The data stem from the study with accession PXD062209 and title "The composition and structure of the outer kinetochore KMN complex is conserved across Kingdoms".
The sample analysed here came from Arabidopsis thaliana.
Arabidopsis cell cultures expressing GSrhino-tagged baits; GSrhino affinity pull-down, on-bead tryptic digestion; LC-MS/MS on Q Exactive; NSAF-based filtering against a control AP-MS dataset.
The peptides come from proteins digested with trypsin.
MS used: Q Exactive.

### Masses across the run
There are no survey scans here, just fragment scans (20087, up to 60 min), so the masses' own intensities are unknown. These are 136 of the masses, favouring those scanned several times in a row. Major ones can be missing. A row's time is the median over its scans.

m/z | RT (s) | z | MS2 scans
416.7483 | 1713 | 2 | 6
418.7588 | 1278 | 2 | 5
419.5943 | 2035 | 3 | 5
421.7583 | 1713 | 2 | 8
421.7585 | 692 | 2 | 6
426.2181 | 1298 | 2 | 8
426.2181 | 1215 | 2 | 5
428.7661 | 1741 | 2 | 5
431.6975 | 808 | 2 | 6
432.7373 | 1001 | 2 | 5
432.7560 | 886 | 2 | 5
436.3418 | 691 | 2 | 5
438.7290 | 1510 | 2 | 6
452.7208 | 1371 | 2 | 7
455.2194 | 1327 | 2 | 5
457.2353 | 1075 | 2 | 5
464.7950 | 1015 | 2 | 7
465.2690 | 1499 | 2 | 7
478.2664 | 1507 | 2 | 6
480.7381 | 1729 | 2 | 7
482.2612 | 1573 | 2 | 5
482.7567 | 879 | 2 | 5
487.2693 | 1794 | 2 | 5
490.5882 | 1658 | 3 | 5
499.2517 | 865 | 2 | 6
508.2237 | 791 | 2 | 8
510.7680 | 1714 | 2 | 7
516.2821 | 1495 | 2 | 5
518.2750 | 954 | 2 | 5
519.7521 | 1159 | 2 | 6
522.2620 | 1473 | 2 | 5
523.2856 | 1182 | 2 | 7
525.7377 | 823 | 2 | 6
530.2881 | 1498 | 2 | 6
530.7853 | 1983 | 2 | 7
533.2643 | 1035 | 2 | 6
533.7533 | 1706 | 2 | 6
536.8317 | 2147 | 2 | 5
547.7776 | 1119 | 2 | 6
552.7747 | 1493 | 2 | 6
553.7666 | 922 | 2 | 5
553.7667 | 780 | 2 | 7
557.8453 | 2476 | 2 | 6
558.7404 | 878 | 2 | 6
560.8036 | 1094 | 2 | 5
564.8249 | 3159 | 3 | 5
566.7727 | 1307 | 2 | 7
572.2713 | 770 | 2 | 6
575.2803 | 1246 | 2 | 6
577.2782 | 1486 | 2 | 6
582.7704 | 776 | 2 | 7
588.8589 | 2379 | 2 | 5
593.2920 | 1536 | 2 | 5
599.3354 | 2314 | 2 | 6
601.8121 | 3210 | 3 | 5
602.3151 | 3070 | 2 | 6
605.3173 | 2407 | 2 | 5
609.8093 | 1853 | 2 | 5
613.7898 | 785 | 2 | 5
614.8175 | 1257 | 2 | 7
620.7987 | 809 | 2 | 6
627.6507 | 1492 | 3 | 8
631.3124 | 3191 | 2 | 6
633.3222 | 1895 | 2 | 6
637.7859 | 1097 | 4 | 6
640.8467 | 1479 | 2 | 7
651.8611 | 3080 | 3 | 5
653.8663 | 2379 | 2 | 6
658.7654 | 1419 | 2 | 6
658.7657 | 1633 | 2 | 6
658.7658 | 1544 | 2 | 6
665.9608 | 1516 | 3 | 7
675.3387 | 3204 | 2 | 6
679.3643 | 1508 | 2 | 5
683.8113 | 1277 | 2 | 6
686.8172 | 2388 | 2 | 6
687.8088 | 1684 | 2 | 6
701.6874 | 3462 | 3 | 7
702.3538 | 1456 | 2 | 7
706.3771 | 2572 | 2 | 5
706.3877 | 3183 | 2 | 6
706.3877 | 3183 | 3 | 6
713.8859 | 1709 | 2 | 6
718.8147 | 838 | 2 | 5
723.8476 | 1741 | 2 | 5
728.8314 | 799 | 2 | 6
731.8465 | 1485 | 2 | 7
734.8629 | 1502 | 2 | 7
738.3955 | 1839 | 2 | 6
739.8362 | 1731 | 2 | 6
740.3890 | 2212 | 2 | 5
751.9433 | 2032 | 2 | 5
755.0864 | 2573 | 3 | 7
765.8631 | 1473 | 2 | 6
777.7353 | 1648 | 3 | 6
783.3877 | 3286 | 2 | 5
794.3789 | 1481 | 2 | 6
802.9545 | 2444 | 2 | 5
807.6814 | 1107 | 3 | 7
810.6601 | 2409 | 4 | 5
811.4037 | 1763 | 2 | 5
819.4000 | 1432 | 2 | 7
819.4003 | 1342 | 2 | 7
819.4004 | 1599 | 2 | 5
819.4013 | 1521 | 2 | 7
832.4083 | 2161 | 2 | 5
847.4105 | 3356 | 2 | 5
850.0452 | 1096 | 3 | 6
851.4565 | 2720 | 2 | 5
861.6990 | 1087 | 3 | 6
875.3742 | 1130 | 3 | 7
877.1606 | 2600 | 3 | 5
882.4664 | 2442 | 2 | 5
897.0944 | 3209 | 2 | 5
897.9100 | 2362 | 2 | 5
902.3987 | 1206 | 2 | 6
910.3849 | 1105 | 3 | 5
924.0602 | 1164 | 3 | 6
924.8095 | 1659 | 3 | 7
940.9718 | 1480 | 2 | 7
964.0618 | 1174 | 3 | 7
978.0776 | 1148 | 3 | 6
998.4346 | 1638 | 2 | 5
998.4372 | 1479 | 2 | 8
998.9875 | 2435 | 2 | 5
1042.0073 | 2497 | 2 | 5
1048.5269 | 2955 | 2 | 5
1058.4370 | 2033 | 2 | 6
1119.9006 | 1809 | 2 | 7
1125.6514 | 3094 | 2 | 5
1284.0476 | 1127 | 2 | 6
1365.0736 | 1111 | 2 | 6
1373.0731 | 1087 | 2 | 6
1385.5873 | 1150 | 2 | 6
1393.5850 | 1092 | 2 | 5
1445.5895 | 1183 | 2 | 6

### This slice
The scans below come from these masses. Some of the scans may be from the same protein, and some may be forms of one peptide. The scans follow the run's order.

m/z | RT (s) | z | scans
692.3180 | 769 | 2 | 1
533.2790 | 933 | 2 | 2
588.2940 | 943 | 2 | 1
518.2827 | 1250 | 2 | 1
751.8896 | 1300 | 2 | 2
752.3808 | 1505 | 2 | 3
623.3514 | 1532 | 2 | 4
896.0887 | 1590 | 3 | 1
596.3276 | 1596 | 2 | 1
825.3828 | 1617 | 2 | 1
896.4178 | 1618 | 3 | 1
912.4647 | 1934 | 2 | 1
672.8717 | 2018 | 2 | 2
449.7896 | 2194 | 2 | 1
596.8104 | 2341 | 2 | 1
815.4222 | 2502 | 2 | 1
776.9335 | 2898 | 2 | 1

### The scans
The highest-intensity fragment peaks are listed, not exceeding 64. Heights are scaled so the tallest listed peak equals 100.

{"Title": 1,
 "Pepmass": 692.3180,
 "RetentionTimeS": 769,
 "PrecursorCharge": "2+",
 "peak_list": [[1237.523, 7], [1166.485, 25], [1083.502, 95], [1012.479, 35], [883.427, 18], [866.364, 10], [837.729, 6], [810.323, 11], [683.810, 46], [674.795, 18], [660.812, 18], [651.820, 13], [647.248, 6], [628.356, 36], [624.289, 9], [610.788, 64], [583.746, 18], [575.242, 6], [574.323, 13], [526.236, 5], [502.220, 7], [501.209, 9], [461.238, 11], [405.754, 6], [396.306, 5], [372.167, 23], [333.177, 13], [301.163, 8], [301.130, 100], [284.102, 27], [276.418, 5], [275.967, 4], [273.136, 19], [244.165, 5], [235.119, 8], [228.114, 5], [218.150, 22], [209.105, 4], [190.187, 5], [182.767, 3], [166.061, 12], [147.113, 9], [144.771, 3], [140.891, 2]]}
Best candidate: YHAEGHDLQDAK - 99%
Protein: Ubiquitin C-terminal hydrolase 13 (UBP13, Q84WU2)
Fragment assignments: 147.113 y1 | 218.150 y2 | 333.177 y3 | 461.238 y4 | 574.323 y5 | 883.427 y8 | 1012.479 y9 | 1083.502 y10 | 610.788 y11^2+ | 301.130 b2 | 372.167 b3 | 501.209 b4 | 810.323 b7 | 526.236 b9^2+ | 1166.485 b10 | 583.746 b10^2+ | 1237.523 b11 | 575.242 b10-NH3^2+ | 273.136 a2 | 683.810 precursor-NH3^2+ | 209.105 HA internal

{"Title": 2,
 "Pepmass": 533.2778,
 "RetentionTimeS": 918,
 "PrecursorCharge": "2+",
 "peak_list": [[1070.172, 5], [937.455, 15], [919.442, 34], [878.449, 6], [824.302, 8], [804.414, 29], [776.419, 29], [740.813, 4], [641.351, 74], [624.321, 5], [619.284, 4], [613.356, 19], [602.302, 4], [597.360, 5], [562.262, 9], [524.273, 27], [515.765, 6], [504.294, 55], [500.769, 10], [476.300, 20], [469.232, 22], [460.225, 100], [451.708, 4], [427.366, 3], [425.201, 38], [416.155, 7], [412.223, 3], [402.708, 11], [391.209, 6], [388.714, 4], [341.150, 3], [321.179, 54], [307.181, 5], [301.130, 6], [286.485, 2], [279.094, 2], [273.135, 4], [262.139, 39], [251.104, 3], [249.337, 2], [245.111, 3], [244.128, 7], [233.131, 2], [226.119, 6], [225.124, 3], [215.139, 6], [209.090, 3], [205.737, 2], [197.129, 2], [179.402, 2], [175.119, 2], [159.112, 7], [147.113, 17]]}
Best candidate: RYAIHYDK - 99%
Protein: THO complex subunit 4D (ALY4, Q6NQ72) (or a close relative)
Fragment assignments: 147.113 y1 | 262.139 y2 | 425.201 y3 | 562.262 y4 | 391.209 b3 | 504.294 b4 | 641.351 b5 | 321.179 b5^2+ | 804.414 b6 | 402.708 b6^2+ | 919.442 b7 | 460.225 b7^2+ | 244.128 y2-H2O | 245.111 y2-NH3 | 624.321 b5-NH3 | 451.708 b7-NH3^2+ | 476.300 a4 | 613.356 a5 | 776.419 a6 | 524.273 precursor-H2O^2+ | 273.135 HY-CO internal | 301.130 HY internal | 416.155 HYD internal

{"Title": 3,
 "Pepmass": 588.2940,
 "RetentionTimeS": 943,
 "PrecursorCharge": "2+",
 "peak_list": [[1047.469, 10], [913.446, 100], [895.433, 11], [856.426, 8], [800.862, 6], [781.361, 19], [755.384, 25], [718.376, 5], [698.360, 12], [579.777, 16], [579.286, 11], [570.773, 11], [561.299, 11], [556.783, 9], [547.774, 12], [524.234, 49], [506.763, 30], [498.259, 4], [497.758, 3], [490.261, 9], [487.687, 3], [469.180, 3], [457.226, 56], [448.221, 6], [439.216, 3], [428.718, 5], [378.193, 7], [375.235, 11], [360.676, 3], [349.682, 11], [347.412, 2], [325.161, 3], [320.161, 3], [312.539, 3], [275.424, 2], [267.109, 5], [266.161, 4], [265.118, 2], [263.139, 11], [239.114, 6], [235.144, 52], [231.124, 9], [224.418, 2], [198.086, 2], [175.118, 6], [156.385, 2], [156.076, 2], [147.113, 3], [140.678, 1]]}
Best candidate: YVGTGHADLSR - 99%
Protein: Uncharacterized protein At3g23325 (At3g23325, Q9LW64) (or a close relative)
Fragment assignments: 175.118 y1 | 375.235 y3 | 490.261 y4 | 561.299 y5 | 698.360 y6 | 349.682 y6^2+ | 755.384 y7 | 378.193 y7^2+ | 856.426 y8 | 428.718 y8^2+ | 913.446 y9 | 457.226 y9^2+ | 506.763 y10^2+ | 263.139 b2 | 320.161 b3 | 895.433 y9-H2O | 448.221 y9-H2O^2+ | 497.758 y10-H2O^2+ | 235.144 a2 | 579.286 precursor-H2O^2+ | 579.777 precursor-NH3^2+

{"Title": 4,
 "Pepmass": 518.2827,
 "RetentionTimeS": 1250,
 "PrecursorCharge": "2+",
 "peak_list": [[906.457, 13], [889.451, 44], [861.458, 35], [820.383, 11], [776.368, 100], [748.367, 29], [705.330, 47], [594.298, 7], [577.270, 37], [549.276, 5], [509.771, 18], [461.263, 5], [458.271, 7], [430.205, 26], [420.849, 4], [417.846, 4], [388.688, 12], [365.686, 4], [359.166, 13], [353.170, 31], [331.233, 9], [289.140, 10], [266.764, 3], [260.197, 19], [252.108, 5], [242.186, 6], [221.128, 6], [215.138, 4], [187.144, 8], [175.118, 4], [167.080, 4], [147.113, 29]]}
Best candidate: RSDAFQALK - 99%
Protein: THO complex subunit 4D (ALY4, Q6NQ72)
Fragment assignments: 147.113 y1 | 260.197 y2 | 331.233 y3 | 359.166 b3 | 430.205 b4 | 577.270 b5 | 289.140 b5^2+ | 705.330 b6 | 353.170 b6^2+ | 776.368 b7 | 388.688 b7^2+ | 889.451 b8 | 242.186 y2-H2O | 549.276 a5 | 861.458 a8 | 509.771 precursor-NH3^2+

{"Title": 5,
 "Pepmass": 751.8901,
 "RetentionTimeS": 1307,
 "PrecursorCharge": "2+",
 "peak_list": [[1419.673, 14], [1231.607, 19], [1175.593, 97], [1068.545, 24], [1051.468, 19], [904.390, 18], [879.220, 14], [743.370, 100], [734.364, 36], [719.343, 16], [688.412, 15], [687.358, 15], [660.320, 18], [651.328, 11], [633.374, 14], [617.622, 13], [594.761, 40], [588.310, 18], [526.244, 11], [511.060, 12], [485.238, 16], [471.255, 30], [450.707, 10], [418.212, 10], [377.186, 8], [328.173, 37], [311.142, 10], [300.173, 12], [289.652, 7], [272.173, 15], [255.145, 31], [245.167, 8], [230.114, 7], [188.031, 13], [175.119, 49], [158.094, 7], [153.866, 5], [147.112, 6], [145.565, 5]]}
Best candidate: NGRPSGTAEVVYPR - 90%
Protein: THO complex subunit 4D (ALY4, Q6NQ72)
Fragment assignments: 175.119 y1 | 272.173 y2 | 633.374 y5 | 1175.593 y11 | 588.310 y11^2+ | 328.173 b3 | 485.238 b10^2+ | 1068.545 b11 | 1231.607 b12 | 158.094 y1-NH3 | 255.145 y2-NH3 | 418.212 y3-NH3 | 311.142 b3-NH3 | 300.173 a3 | 743.370 precursor-NH3^2+ | 230.114 GTA internal

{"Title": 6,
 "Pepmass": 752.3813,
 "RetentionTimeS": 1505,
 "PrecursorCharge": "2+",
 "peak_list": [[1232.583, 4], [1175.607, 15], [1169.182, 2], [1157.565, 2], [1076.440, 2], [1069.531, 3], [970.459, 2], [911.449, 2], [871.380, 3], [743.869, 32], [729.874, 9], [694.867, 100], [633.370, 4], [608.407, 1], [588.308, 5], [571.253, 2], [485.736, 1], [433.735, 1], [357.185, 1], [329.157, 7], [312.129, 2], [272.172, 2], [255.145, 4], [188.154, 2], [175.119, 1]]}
Against scan 5, this peptide measures about 0.98 Da heavier. Shared peaks include scan 5's y1, y2, y5, y11 and y11^2+. Moved by the same mass, divided by the ion's charge: that scan's b3 to 329.157, b10^2+ to 485.736, b11 to 1069.531, b12 to 1232.583.
Best candidate: N[+0.9840]GRPSGTAEVVYPR - 99%
Protein: THO complex subunit 4D (ALY4, Q6NQ72)
Fragment assignments: 175.119 y1 | 272.172 y2 | 633.370 y5 | 1175.607 y11 | 588.308 y11^2+ | 694.867 y13^2+ | 329.157 b3 | 970.459 b10 | 485.736 b10^2+ | 1069.531 b11 | 1232.583 b12 | 255.145 y2-NH3 | 312.129 b3-NH3 | 743.869 precursor-NH3^2+

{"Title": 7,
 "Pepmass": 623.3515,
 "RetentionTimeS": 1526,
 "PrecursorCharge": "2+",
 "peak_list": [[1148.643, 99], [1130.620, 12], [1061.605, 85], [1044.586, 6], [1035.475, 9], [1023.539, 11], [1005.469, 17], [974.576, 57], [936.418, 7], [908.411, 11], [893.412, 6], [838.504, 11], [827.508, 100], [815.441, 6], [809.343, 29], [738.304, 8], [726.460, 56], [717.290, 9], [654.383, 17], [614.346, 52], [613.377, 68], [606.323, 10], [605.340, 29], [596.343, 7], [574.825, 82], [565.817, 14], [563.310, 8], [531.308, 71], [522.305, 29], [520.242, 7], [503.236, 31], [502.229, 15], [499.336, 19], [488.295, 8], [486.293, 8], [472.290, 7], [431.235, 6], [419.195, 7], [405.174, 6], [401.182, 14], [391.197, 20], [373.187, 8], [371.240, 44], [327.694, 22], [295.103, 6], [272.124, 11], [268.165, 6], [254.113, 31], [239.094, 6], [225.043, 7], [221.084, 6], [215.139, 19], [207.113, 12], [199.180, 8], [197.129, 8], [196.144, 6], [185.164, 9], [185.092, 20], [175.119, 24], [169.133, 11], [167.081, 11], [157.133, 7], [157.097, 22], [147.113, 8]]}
Best candidate: PSSFTINKPVR - 99%
Protein: THO complex subunit 4D (ALY4, Q6NQ72)
Fragment assignments: 175.119 y1 | 371.240 y3 | 499.336 y4 | 613.377 y5 | 726.460 y6 | 827.508 y7 | 974.576 y8 | 1061.605 y9 | 531.308 y9^2+ | 1148.643 y10 | 574.825 y10^2+ | 185.092 b2 | 272.124 b3 | 419.195 b4 | 520.242 b5 | 1044.586 y9-NH3 | 522.305 y9-H2O^2+ | 1130.620 y10-H2O | 565.817 y10-H2O^2+ | 167.081 b2-H2O | 254.113 b3-H2O | 401.182 b4-H2O | 502.229 b5-H2O | 157.097 a2 | 391.197 a4 | 614.346 precursor-H2O^2+ | 169.133 PV-CO internal | 197.129 PV internal | 215.139 TI internal

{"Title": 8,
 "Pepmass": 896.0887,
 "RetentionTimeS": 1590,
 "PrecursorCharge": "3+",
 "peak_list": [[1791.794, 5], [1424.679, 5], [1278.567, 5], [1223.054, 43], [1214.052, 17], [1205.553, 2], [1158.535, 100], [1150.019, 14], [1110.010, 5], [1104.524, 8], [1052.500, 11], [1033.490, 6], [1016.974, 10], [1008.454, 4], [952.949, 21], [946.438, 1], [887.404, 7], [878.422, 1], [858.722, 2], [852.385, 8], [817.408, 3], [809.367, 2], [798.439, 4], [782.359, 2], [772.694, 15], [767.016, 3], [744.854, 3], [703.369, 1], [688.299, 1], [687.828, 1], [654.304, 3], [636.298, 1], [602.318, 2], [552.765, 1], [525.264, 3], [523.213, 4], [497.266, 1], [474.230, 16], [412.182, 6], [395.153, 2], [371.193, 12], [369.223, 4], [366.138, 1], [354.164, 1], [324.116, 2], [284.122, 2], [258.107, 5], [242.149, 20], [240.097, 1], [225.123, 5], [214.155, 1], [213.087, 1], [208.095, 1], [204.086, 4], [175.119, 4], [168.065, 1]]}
Best candidate: IQEPDAQISSENGNVASENTKPSDR - 99%
Protein: Protein IQ-DOMAIN 29 (IQD29, A0A1P8B0B7)
Fragment assignments: 175.119 y1 | 474.230 y4 | 602.318 y5 | 703.369 y6 | 817.408 y7 | 1033.490 y9 | 1104.524 y10 | 552.765 y10^2+ | 687.828 y13^2+ | 744.854 y14^2+ | 809.367 y15^2+ | 1791.794 y17 | 952.949 y18^2+ | 1016.974 y19^2+ | 1052.500 y20^2+ | 1110.010 y21^2+ | 1158.535 y22^2+ | 772.694 y22^3+ | 1223.054 y23^2+ | 242.149 b2 | 371.193 b3 | 654.304 b6 | 782.359 b7 | 887.404 y17-H2O^2+ | 1008.454 y19-NH3^2+ | 1150.019 y22-NH3^2+ | 1214.052 y23-H2O^2+ | 1278.567 y24-NH3^2+ | 225.123 b2-NH3 | 354.164 b3-NH3 | 636.298 b6-H2O | 878.422 b8-NH3 | 214.155 a2 | 213.087 PD internal | 240.097 QE-H2O internal | 258.107 QE internal | 284.122 PDA internal | 412.182 PDAQ internal | 525.264 PDAQI internal

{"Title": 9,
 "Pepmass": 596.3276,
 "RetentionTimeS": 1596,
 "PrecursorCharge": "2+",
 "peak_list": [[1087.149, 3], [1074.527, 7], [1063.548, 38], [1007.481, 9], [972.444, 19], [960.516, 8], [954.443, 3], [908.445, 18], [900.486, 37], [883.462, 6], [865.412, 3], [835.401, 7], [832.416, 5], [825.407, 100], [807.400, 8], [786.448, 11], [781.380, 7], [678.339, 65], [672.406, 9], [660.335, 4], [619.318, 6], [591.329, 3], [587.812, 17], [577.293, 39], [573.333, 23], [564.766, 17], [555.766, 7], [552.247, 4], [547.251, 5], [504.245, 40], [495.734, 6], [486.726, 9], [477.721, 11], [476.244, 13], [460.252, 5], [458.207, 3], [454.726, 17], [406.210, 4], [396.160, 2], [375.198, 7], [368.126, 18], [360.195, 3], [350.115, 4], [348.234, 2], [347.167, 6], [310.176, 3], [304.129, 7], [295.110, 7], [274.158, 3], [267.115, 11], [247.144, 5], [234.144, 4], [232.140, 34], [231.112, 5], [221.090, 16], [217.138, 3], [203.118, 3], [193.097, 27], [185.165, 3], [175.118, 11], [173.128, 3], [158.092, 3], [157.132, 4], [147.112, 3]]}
Best candidate: KYNNVLLDGR - 99%
Protein: THO complex subunit 4D (ALY4, Q6NQ72) (or a close relative)
Fragment assignments: 175.118 y1 | 232.140 y2 | 347.167 y3 | 460.252 y4 | 573.333 y5 | 672.406 y6 | 786.448 y7 | 900.486 y8 | 1063.548 y9 | 406.210 b3 | 619.318 b5 | 960.516 b8 | 158.092 y1-NH3 | 883.462 y8-NH3 | 274.158 b2-H2O | 591.329 a5 | 587.812 precursor-NH3^2+

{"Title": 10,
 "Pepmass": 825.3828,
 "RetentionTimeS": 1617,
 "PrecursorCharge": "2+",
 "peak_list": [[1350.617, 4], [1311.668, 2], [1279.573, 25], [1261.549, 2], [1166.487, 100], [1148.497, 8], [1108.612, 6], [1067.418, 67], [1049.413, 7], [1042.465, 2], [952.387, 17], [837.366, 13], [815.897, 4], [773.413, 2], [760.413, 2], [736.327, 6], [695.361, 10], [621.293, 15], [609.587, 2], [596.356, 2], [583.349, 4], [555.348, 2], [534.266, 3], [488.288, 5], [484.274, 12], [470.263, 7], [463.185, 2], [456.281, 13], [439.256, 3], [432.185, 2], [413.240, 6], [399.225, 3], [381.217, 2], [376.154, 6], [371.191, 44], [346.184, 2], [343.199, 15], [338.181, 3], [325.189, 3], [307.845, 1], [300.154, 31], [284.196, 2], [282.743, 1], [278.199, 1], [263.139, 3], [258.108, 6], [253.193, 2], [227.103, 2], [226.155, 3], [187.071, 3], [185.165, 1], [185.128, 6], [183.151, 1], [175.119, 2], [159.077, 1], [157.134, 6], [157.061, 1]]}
Best candidate: LADAIVDDTDSSTGNR - 99%
Protein: AUGMIN subunit 4 (AUG4, Q8GYM3)
Fragment assignments: 175.119 y1 | 346.184 y3 | 534.266 y5 | 621.293 y6 | 736.327 y7 | 837.366 y8 | 952.387 y9 | 1067.418 y10 | 1166.487 y11 | 1279.573 y12 | 1350.617 y13 | 185.128 b2 | 300.154 b3 | 371.191 b4 | 484.274 b5 | 583.349 b6 | 1049.413 y10-H2O | 1148.497 y11-H2O | 1261.549 y12-H2O | 157.134 a2 | 343.199 a4 | 456.281 a5 | 555.348 a6 | 159.077 TG internal | 187.071 AD internal | 258.108 ADA internal | 284.196 AIV internal | 399.225 DAIV internal

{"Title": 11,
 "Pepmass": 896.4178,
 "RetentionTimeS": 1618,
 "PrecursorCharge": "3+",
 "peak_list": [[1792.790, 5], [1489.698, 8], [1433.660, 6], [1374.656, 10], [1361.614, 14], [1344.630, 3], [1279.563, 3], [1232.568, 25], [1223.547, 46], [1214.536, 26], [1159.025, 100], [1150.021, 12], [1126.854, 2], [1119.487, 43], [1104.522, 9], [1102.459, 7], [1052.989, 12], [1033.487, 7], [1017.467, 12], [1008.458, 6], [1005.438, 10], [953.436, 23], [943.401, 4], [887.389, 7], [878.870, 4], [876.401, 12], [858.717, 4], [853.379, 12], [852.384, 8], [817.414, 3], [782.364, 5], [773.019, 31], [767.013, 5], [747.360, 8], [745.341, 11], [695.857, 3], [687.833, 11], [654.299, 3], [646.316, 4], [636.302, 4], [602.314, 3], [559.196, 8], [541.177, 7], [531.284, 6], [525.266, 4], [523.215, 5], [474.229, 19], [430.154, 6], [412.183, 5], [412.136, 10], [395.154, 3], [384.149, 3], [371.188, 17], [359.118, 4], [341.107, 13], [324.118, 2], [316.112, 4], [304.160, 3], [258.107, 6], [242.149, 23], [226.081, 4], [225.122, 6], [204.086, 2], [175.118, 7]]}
Compared with scan 8, this peptide measures about 0.99 Da heavier. The peaks in common include scan 8's b6, b7, y1, y4, y7, y9, y10 and y13^2+. Shifted by that mass, divided by the ion's charge: that scan's y14^2+ to 745.341, y17 to 1792.790, y18^2+ to 953.436, y19^2+ to 1017.467, y20^2+ to 1052.989.
Best candidate: IQEPDAQISSEN[+0.9840]GNVASENTKPSDR - 99%
Protein: Protein IQ-DOMAIN 29 (IQD29, A0A1P8B0B7)
Fragment assignments: 175.118 y1 | 474.229 y4 | 817.414 y7 | 1033.487 y9 | 1104.522 y10 | 1374.656 y13 | 687.833 y13^2+ | 1489.698 y14 | 745.341 y14^2+ | 853.379 y16^2+ | 1792.790 y17 | 953.436 y18^2+ | 1017.467 y19^2+ | 1052.989 y20^2+ | 1159.025 y22^2+ | 773.019 y22^3+ | 1223.547 y23^2+ | 858.717 y24^3+ | 242.149 b2 | 371.188 b3 | 654.299 b6 | 782.364 b7 | 1008.458 y19-H2O^2+ | 1150.021 y22-H2O^2+ | 1214.536 y23-H2O^2+ | 225.122 b2-NH3 | 636.302 b6-H2O | 258.107 QE internal | 412.183 PDAQ internal | 525.266 PDAQI internal

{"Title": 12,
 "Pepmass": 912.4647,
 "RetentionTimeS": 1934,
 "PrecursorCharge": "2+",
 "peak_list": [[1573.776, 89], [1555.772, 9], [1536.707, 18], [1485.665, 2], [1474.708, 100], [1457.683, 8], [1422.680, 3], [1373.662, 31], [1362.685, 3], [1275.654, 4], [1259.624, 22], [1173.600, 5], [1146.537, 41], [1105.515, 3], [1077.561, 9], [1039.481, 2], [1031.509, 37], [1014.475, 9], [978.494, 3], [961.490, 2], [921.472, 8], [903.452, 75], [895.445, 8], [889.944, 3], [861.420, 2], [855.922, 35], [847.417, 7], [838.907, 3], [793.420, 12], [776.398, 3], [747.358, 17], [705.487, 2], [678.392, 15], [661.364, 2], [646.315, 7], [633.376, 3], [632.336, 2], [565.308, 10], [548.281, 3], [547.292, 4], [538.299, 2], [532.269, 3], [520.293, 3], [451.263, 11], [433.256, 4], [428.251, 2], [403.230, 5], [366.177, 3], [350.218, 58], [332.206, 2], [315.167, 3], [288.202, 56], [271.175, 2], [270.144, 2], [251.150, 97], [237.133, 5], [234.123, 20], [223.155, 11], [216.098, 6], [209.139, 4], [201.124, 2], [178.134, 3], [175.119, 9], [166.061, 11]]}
Best candidate: LHVTNLDQGVTNEDIR - 99%
Protein: THO complex subunit 4D (ALY4, Q6NQ72)
Fragment assignments: 175.119 y1 | 288.202 y2 | 403.230 y3 | 532.269 y4 | 646.315 y5 | 747.358 y6 | 903.452 y8 | 1031.509 y9 | 1146.537 y10 | 1259.624 y11 | 1373.662 y12 | 1474.708 y13 | 1573.776 y14 | 855.922 y15^2+ | 251.150 b2 | 350.218 b3 | 451.263 b4 | 565.308 b5 | 678.392 b6 | 793.420 b7 | 921.472 b8 | 978.494 b9 | 1077.561 b10 | 271.175 y2-NH3 | 1014.475 y9-NH3 | 1457.683 y13-NH3 | 1555.772 y14-H2O | 847.417 y15-NH3^2+ | 332.206 b3-H2O | 433.256 b4-H2O | 547.292 b5-H2O | 548.281 b5-NH3 | 661.364 b6-NH3 | 776.398 b7-NH3 | 223.155 a2 | 201.124 VT internal | 209.139 HV-CO internal | 216.098 TN internal | 237.133 HV internal | 315.167 VTN internal | 428.251 VTNL internal

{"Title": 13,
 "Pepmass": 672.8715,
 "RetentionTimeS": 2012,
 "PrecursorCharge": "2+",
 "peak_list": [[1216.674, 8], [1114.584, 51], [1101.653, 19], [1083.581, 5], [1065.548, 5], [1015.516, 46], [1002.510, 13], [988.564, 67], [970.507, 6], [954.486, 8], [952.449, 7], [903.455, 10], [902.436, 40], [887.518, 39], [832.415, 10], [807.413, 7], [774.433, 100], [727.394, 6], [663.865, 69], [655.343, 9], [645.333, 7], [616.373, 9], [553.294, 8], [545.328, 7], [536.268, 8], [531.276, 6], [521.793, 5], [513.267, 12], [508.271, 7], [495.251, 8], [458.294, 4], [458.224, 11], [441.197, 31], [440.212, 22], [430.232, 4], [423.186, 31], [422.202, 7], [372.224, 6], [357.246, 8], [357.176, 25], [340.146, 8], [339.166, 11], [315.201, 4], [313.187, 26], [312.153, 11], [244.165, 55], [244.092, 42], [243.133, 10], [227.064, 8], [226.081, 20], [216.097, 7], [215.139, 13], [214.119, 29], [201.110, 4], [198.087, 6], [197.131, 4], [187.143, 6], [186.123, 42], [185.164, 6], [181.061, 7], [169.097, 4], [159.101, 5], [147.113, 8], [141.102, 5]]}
Best candidate: QDITITGASTLPK - 99%
Protein: Heat shock 70 kDa protein 7, chloroplastic (HSP70-7, Q9LTX9) (or a close relative)
Fragment assignments: 147.113 y1 | 244.165 y2 | 357.246 y3 | 458.294 y4 | 545.328 y5 | 774.433 y8 | 887.518 y9 | 988.564 y10 | 1101.653 y11 | 1216.674 y12 | 244.092 b2 | 357.176 b3 | 458.224 b4 | 226.081 b2-H2O | 227.064 b2-NH3 | 339.166 b3-H2O | 340.146 b3-NH3 | 440.212 b4-H2O | 441.197 b4-NH3 | 553.294 b5-H2O | 216.097 a2 | 430.232 a4 | 663.865 precursor-H2O^2+ | 187.143 IT-CO internal | 215.139 IT internal

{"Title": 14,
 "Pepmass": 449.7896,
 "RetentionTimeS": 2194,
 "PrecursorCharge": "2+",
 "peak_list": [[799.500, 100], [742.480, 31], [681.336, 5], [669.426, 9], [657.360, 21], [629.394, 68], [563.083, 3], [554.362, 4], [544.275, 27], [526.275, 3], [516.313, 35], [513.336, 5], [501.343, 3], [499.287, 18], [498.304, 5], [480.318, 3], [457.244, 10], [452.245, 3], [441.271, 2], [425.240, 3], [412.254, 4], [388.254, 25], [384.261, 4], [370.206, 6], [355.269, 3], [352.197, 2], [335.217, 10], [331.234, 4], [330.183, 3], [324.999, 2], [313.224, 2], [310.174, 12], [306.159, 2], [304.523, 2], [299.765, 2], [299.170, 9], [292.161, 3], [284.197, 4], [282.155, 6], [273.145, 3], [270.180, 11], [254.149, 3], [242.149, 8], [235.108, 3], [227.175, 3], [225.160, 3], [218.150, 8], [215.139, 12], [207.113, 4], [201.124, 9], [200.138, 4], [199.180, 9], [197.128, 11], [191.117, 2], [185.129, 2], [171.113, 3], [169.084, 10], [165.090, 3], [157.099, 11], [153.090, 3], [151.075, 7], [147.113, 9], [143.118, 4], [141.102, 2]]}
Best candidate: VGLLQGLAK - 99%
Protein: Uncharacterized protein (AN1_LOCUS118, A0A654E5Q7)
Fragment assignments: 147.113 y1 | 218.150 y2 | 331.234 y3 | 388.254 y4 | 516.313 y5 | 629.394 y6 | 742.480 y7 | 799.500 y8 | 157.099 b2 | 270.180 b3 | 200.138 y2-H2O | 201.124 y2-NH3 | 313.224 y3-H2O | 499.287 y5-NH3 | 441.271 precursor-NH3^2+ | 143.118 GL-CO internal | 171.113 GL internal | 185.129 LA internal | 199.180 LL-CO internal | 227.175 LL internal | 242.149 LQ internal | 284.197 GLL internal | 299.170 LQG internal | 370.206 QGLA internal | 412.254 GLLQ internal

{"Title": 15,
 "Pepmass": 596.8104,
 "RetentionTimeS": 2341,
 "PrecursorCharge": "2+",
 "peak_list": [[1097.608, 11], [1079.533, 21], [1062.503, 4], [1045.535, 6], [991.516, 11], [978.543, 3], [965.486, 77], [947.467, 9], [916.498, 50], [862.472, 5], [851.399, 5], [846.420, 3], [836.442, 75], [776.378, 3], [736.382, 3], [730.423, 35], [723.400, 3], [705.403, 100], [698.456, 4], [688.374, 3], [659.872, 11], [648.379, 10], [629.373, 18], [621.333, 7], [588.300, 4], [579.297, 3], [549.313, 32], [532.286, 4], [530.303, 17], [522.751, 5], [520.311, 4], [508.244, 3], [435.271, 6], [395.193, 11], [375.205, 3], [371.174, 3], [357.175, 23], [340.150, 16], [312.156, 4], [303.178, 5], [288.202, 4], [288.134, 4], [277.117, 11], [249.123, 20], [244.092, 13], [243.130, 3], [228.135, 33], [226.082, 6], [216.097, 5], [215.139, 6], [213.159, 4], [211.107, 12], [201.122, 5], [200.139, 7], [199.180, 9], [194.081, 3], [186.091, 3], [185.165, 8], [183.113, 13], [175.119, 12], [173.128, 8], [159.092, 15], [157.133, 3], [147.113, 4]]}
Best candidate: FEWTVNIQR - 99%
Protein: Uncharacterized protein At3g23325 (At3g23325, Q9LW64)
Fragment assignments: 175.119 y1 | 303.178 y2 | 530.303 y4 | 629.373 y5 | 730.423 y6 | 916.498 y7 | 1045.535 y8 | 277.117 b2 | 249.123 a2 | 588.300 precursor-NH3^2+ | 159.092 imm(W)
Looks chimeric with: LNEMGVNFLR, 2+, precursor 596.81. Ions: 228.135 b2 | 288.202 y2 | 357.175 b3 | 435.271 y3 | 549.313 y4 | 648.379 y5 | 705.403 y6 | 836.442 y7 | 965.486 y8 | 1079.533 y9

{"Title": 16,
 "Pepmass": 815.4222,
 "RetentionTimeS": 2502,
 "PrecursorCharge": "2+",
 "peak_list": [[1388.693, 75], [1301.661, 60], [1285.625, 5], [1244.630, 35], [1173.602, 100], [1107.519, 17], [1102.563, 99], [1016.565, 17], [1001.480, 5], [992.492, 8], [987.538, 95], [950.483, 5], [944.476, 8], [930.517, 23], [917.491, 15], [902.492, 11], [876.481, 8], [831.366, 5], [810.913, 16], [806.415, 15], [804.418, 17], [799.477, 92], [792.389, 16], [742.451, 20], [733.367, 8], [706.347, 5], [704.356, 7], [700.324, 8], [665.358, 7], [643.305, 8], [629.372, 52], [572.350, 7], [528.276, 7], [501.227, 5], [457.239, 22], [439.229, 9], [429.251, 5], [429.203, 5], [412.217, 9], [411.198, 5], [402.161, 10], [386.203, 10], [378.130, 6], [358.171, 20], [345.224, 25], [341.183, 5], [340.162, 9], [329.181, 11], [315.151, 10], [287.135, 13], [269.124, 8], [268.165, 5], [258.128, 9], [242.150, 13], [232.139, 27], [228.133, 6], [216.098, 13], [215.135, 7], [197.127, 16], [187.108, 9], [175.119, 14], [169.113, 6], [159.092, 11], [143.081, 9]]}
Best candidate: AAVSGAADGMGLGNILGR - 90%
Fragment assignments: 175.119 y1 | 232.139 y2 | 345.224 y3 | 572.350 y5 | 629.372 y6 | 742.451 y7 | 799.477 y8 | 930.517 y9 | 987.538 y10 | 1102.563 y11 | 1173.602 y12 | 1244.630 y13 | 1301.661 y14 | 1388.693 y15 | 143.081 b2 | 242.150 b3 | 329.181 b4 | 386.203 b5 | 457.239 b6 | 528.276 b7 | 643.305 b8 | 700.324 b9 | 831.366 b10 | 1285.625 b15 | 439.229 b6-H2O | 806.415 precursor-H2O^2+ | 187.108 VS internal | 216.098 SGA internal | 228.133 NI internal | 287.135 SGAA internal

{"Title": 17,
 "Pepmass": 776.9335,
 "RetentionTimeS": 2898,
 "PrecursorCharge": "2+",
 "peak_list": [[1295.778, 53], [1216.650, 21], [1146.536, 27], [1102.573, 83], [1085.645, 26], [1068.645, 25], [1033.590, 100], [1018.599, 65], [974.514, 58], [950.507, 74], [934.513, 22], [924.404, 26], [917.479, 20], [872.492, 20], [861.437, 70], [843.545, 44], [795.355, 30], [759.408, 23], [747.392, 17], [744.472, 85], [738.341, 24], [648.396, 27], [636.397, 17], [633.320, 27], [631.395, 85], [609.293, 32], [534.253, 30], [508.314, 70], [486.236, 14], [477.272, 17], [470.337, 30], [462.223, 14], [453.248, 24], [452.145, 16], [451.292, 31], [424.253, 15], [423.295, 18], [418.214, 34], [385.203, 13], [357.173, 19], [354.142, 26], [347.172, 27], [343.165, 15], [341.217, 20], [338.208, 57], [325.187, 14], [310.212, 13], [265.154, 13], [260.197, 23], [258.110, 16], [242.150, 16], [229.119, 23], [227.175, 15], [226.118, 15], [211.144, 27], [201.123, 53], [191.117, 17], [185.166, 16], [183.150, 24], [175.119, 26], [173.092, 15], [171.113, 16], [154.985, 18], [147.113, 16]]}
Best candidate: [-17.0265]-QLILGAIDLVDANSK - 99%
Protein: 26S rRNA (cytosine-C(5))-methyltransferase NOP2B (NOP2B, Q8VYM6)
Fragment assignments: 147.113 y1 | 534.253 y5 | 633.320 y6 | 861.437 y8 | 974.514 y9 | 1102.573 y11 | 338.208 b3 | 451.292 b4 | 508.314 b5 | 310.212 a3 | 423.295 a4 | 242.150 LGA internal

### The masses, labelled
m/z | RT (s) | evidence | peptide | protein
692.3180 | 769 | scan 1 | YHAEGHDLQDAK | UBP13
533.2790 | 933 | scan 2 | RYAIHYDK | ALY4 (or a close relative)
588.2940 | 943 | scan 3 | YVGTGHADLSR | At3g23325 (or a close relative)
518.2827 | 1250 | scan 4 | RSDAFQALK | ALY4
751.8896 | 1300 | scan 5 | NGRPSGTAEVVYPR | ALY4
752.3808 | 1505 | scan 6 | N[+0.9840]GRPSGTAEVVYPR | ALY4
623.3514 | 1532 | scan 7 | PSSFTINKPVR | ALY4
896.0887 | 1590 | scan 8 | IQEPDAQISSENGNVASENTKPSDR | IQD29
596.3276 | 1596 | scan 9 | KYNNVLLDGR | ALY4 (or a close relative)
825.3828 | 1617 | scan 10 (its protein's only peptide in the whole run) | LADAIVDDTDSSTGNR | AUG4 (rests on one peptide)
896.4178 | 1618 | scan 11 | IQEPDAQISSEN[+0.9840]GNVASENTKPSDR | IQD29
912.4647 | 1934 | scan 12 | LHVTNLDQGVTNEDIR | ALY4
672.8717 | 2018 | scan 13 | QDITITGASTLPK | HSP70-7 (or a close relative)
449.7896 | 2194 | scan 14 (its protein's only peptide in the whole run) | VGLLQGLAK | Uncharacterized protein (A0A654E5Q7) (rests on one peptide)
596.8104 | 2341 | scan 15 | FEWTVNIQR | At3g23325
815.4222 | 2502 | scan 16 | AAVSGAADGMGLGNILGR | -
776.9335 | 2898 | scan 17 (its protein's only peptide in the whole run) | [-17.0265]-QLILGAIDLVDANSK | NOP2B (rests on one peptide)

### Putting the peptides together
- Scans 2, 4, 5, 6, 7, 9 and 12: 6 peptides of THO complex subunit 4D (ALY4, Q6NQ72). These scans cover residues 55-65, 95-110 and 121-161 of its 288 residues. 2 of the peptides could also come from a close relative.
- Scans 3 and 15: 2 peptides of Uncharacterized protein At3g23325 (At3g23325, Q9LW64). These scans cover residues 20-39 of its 87 residues. 1 of the peptides could also come from a close relative.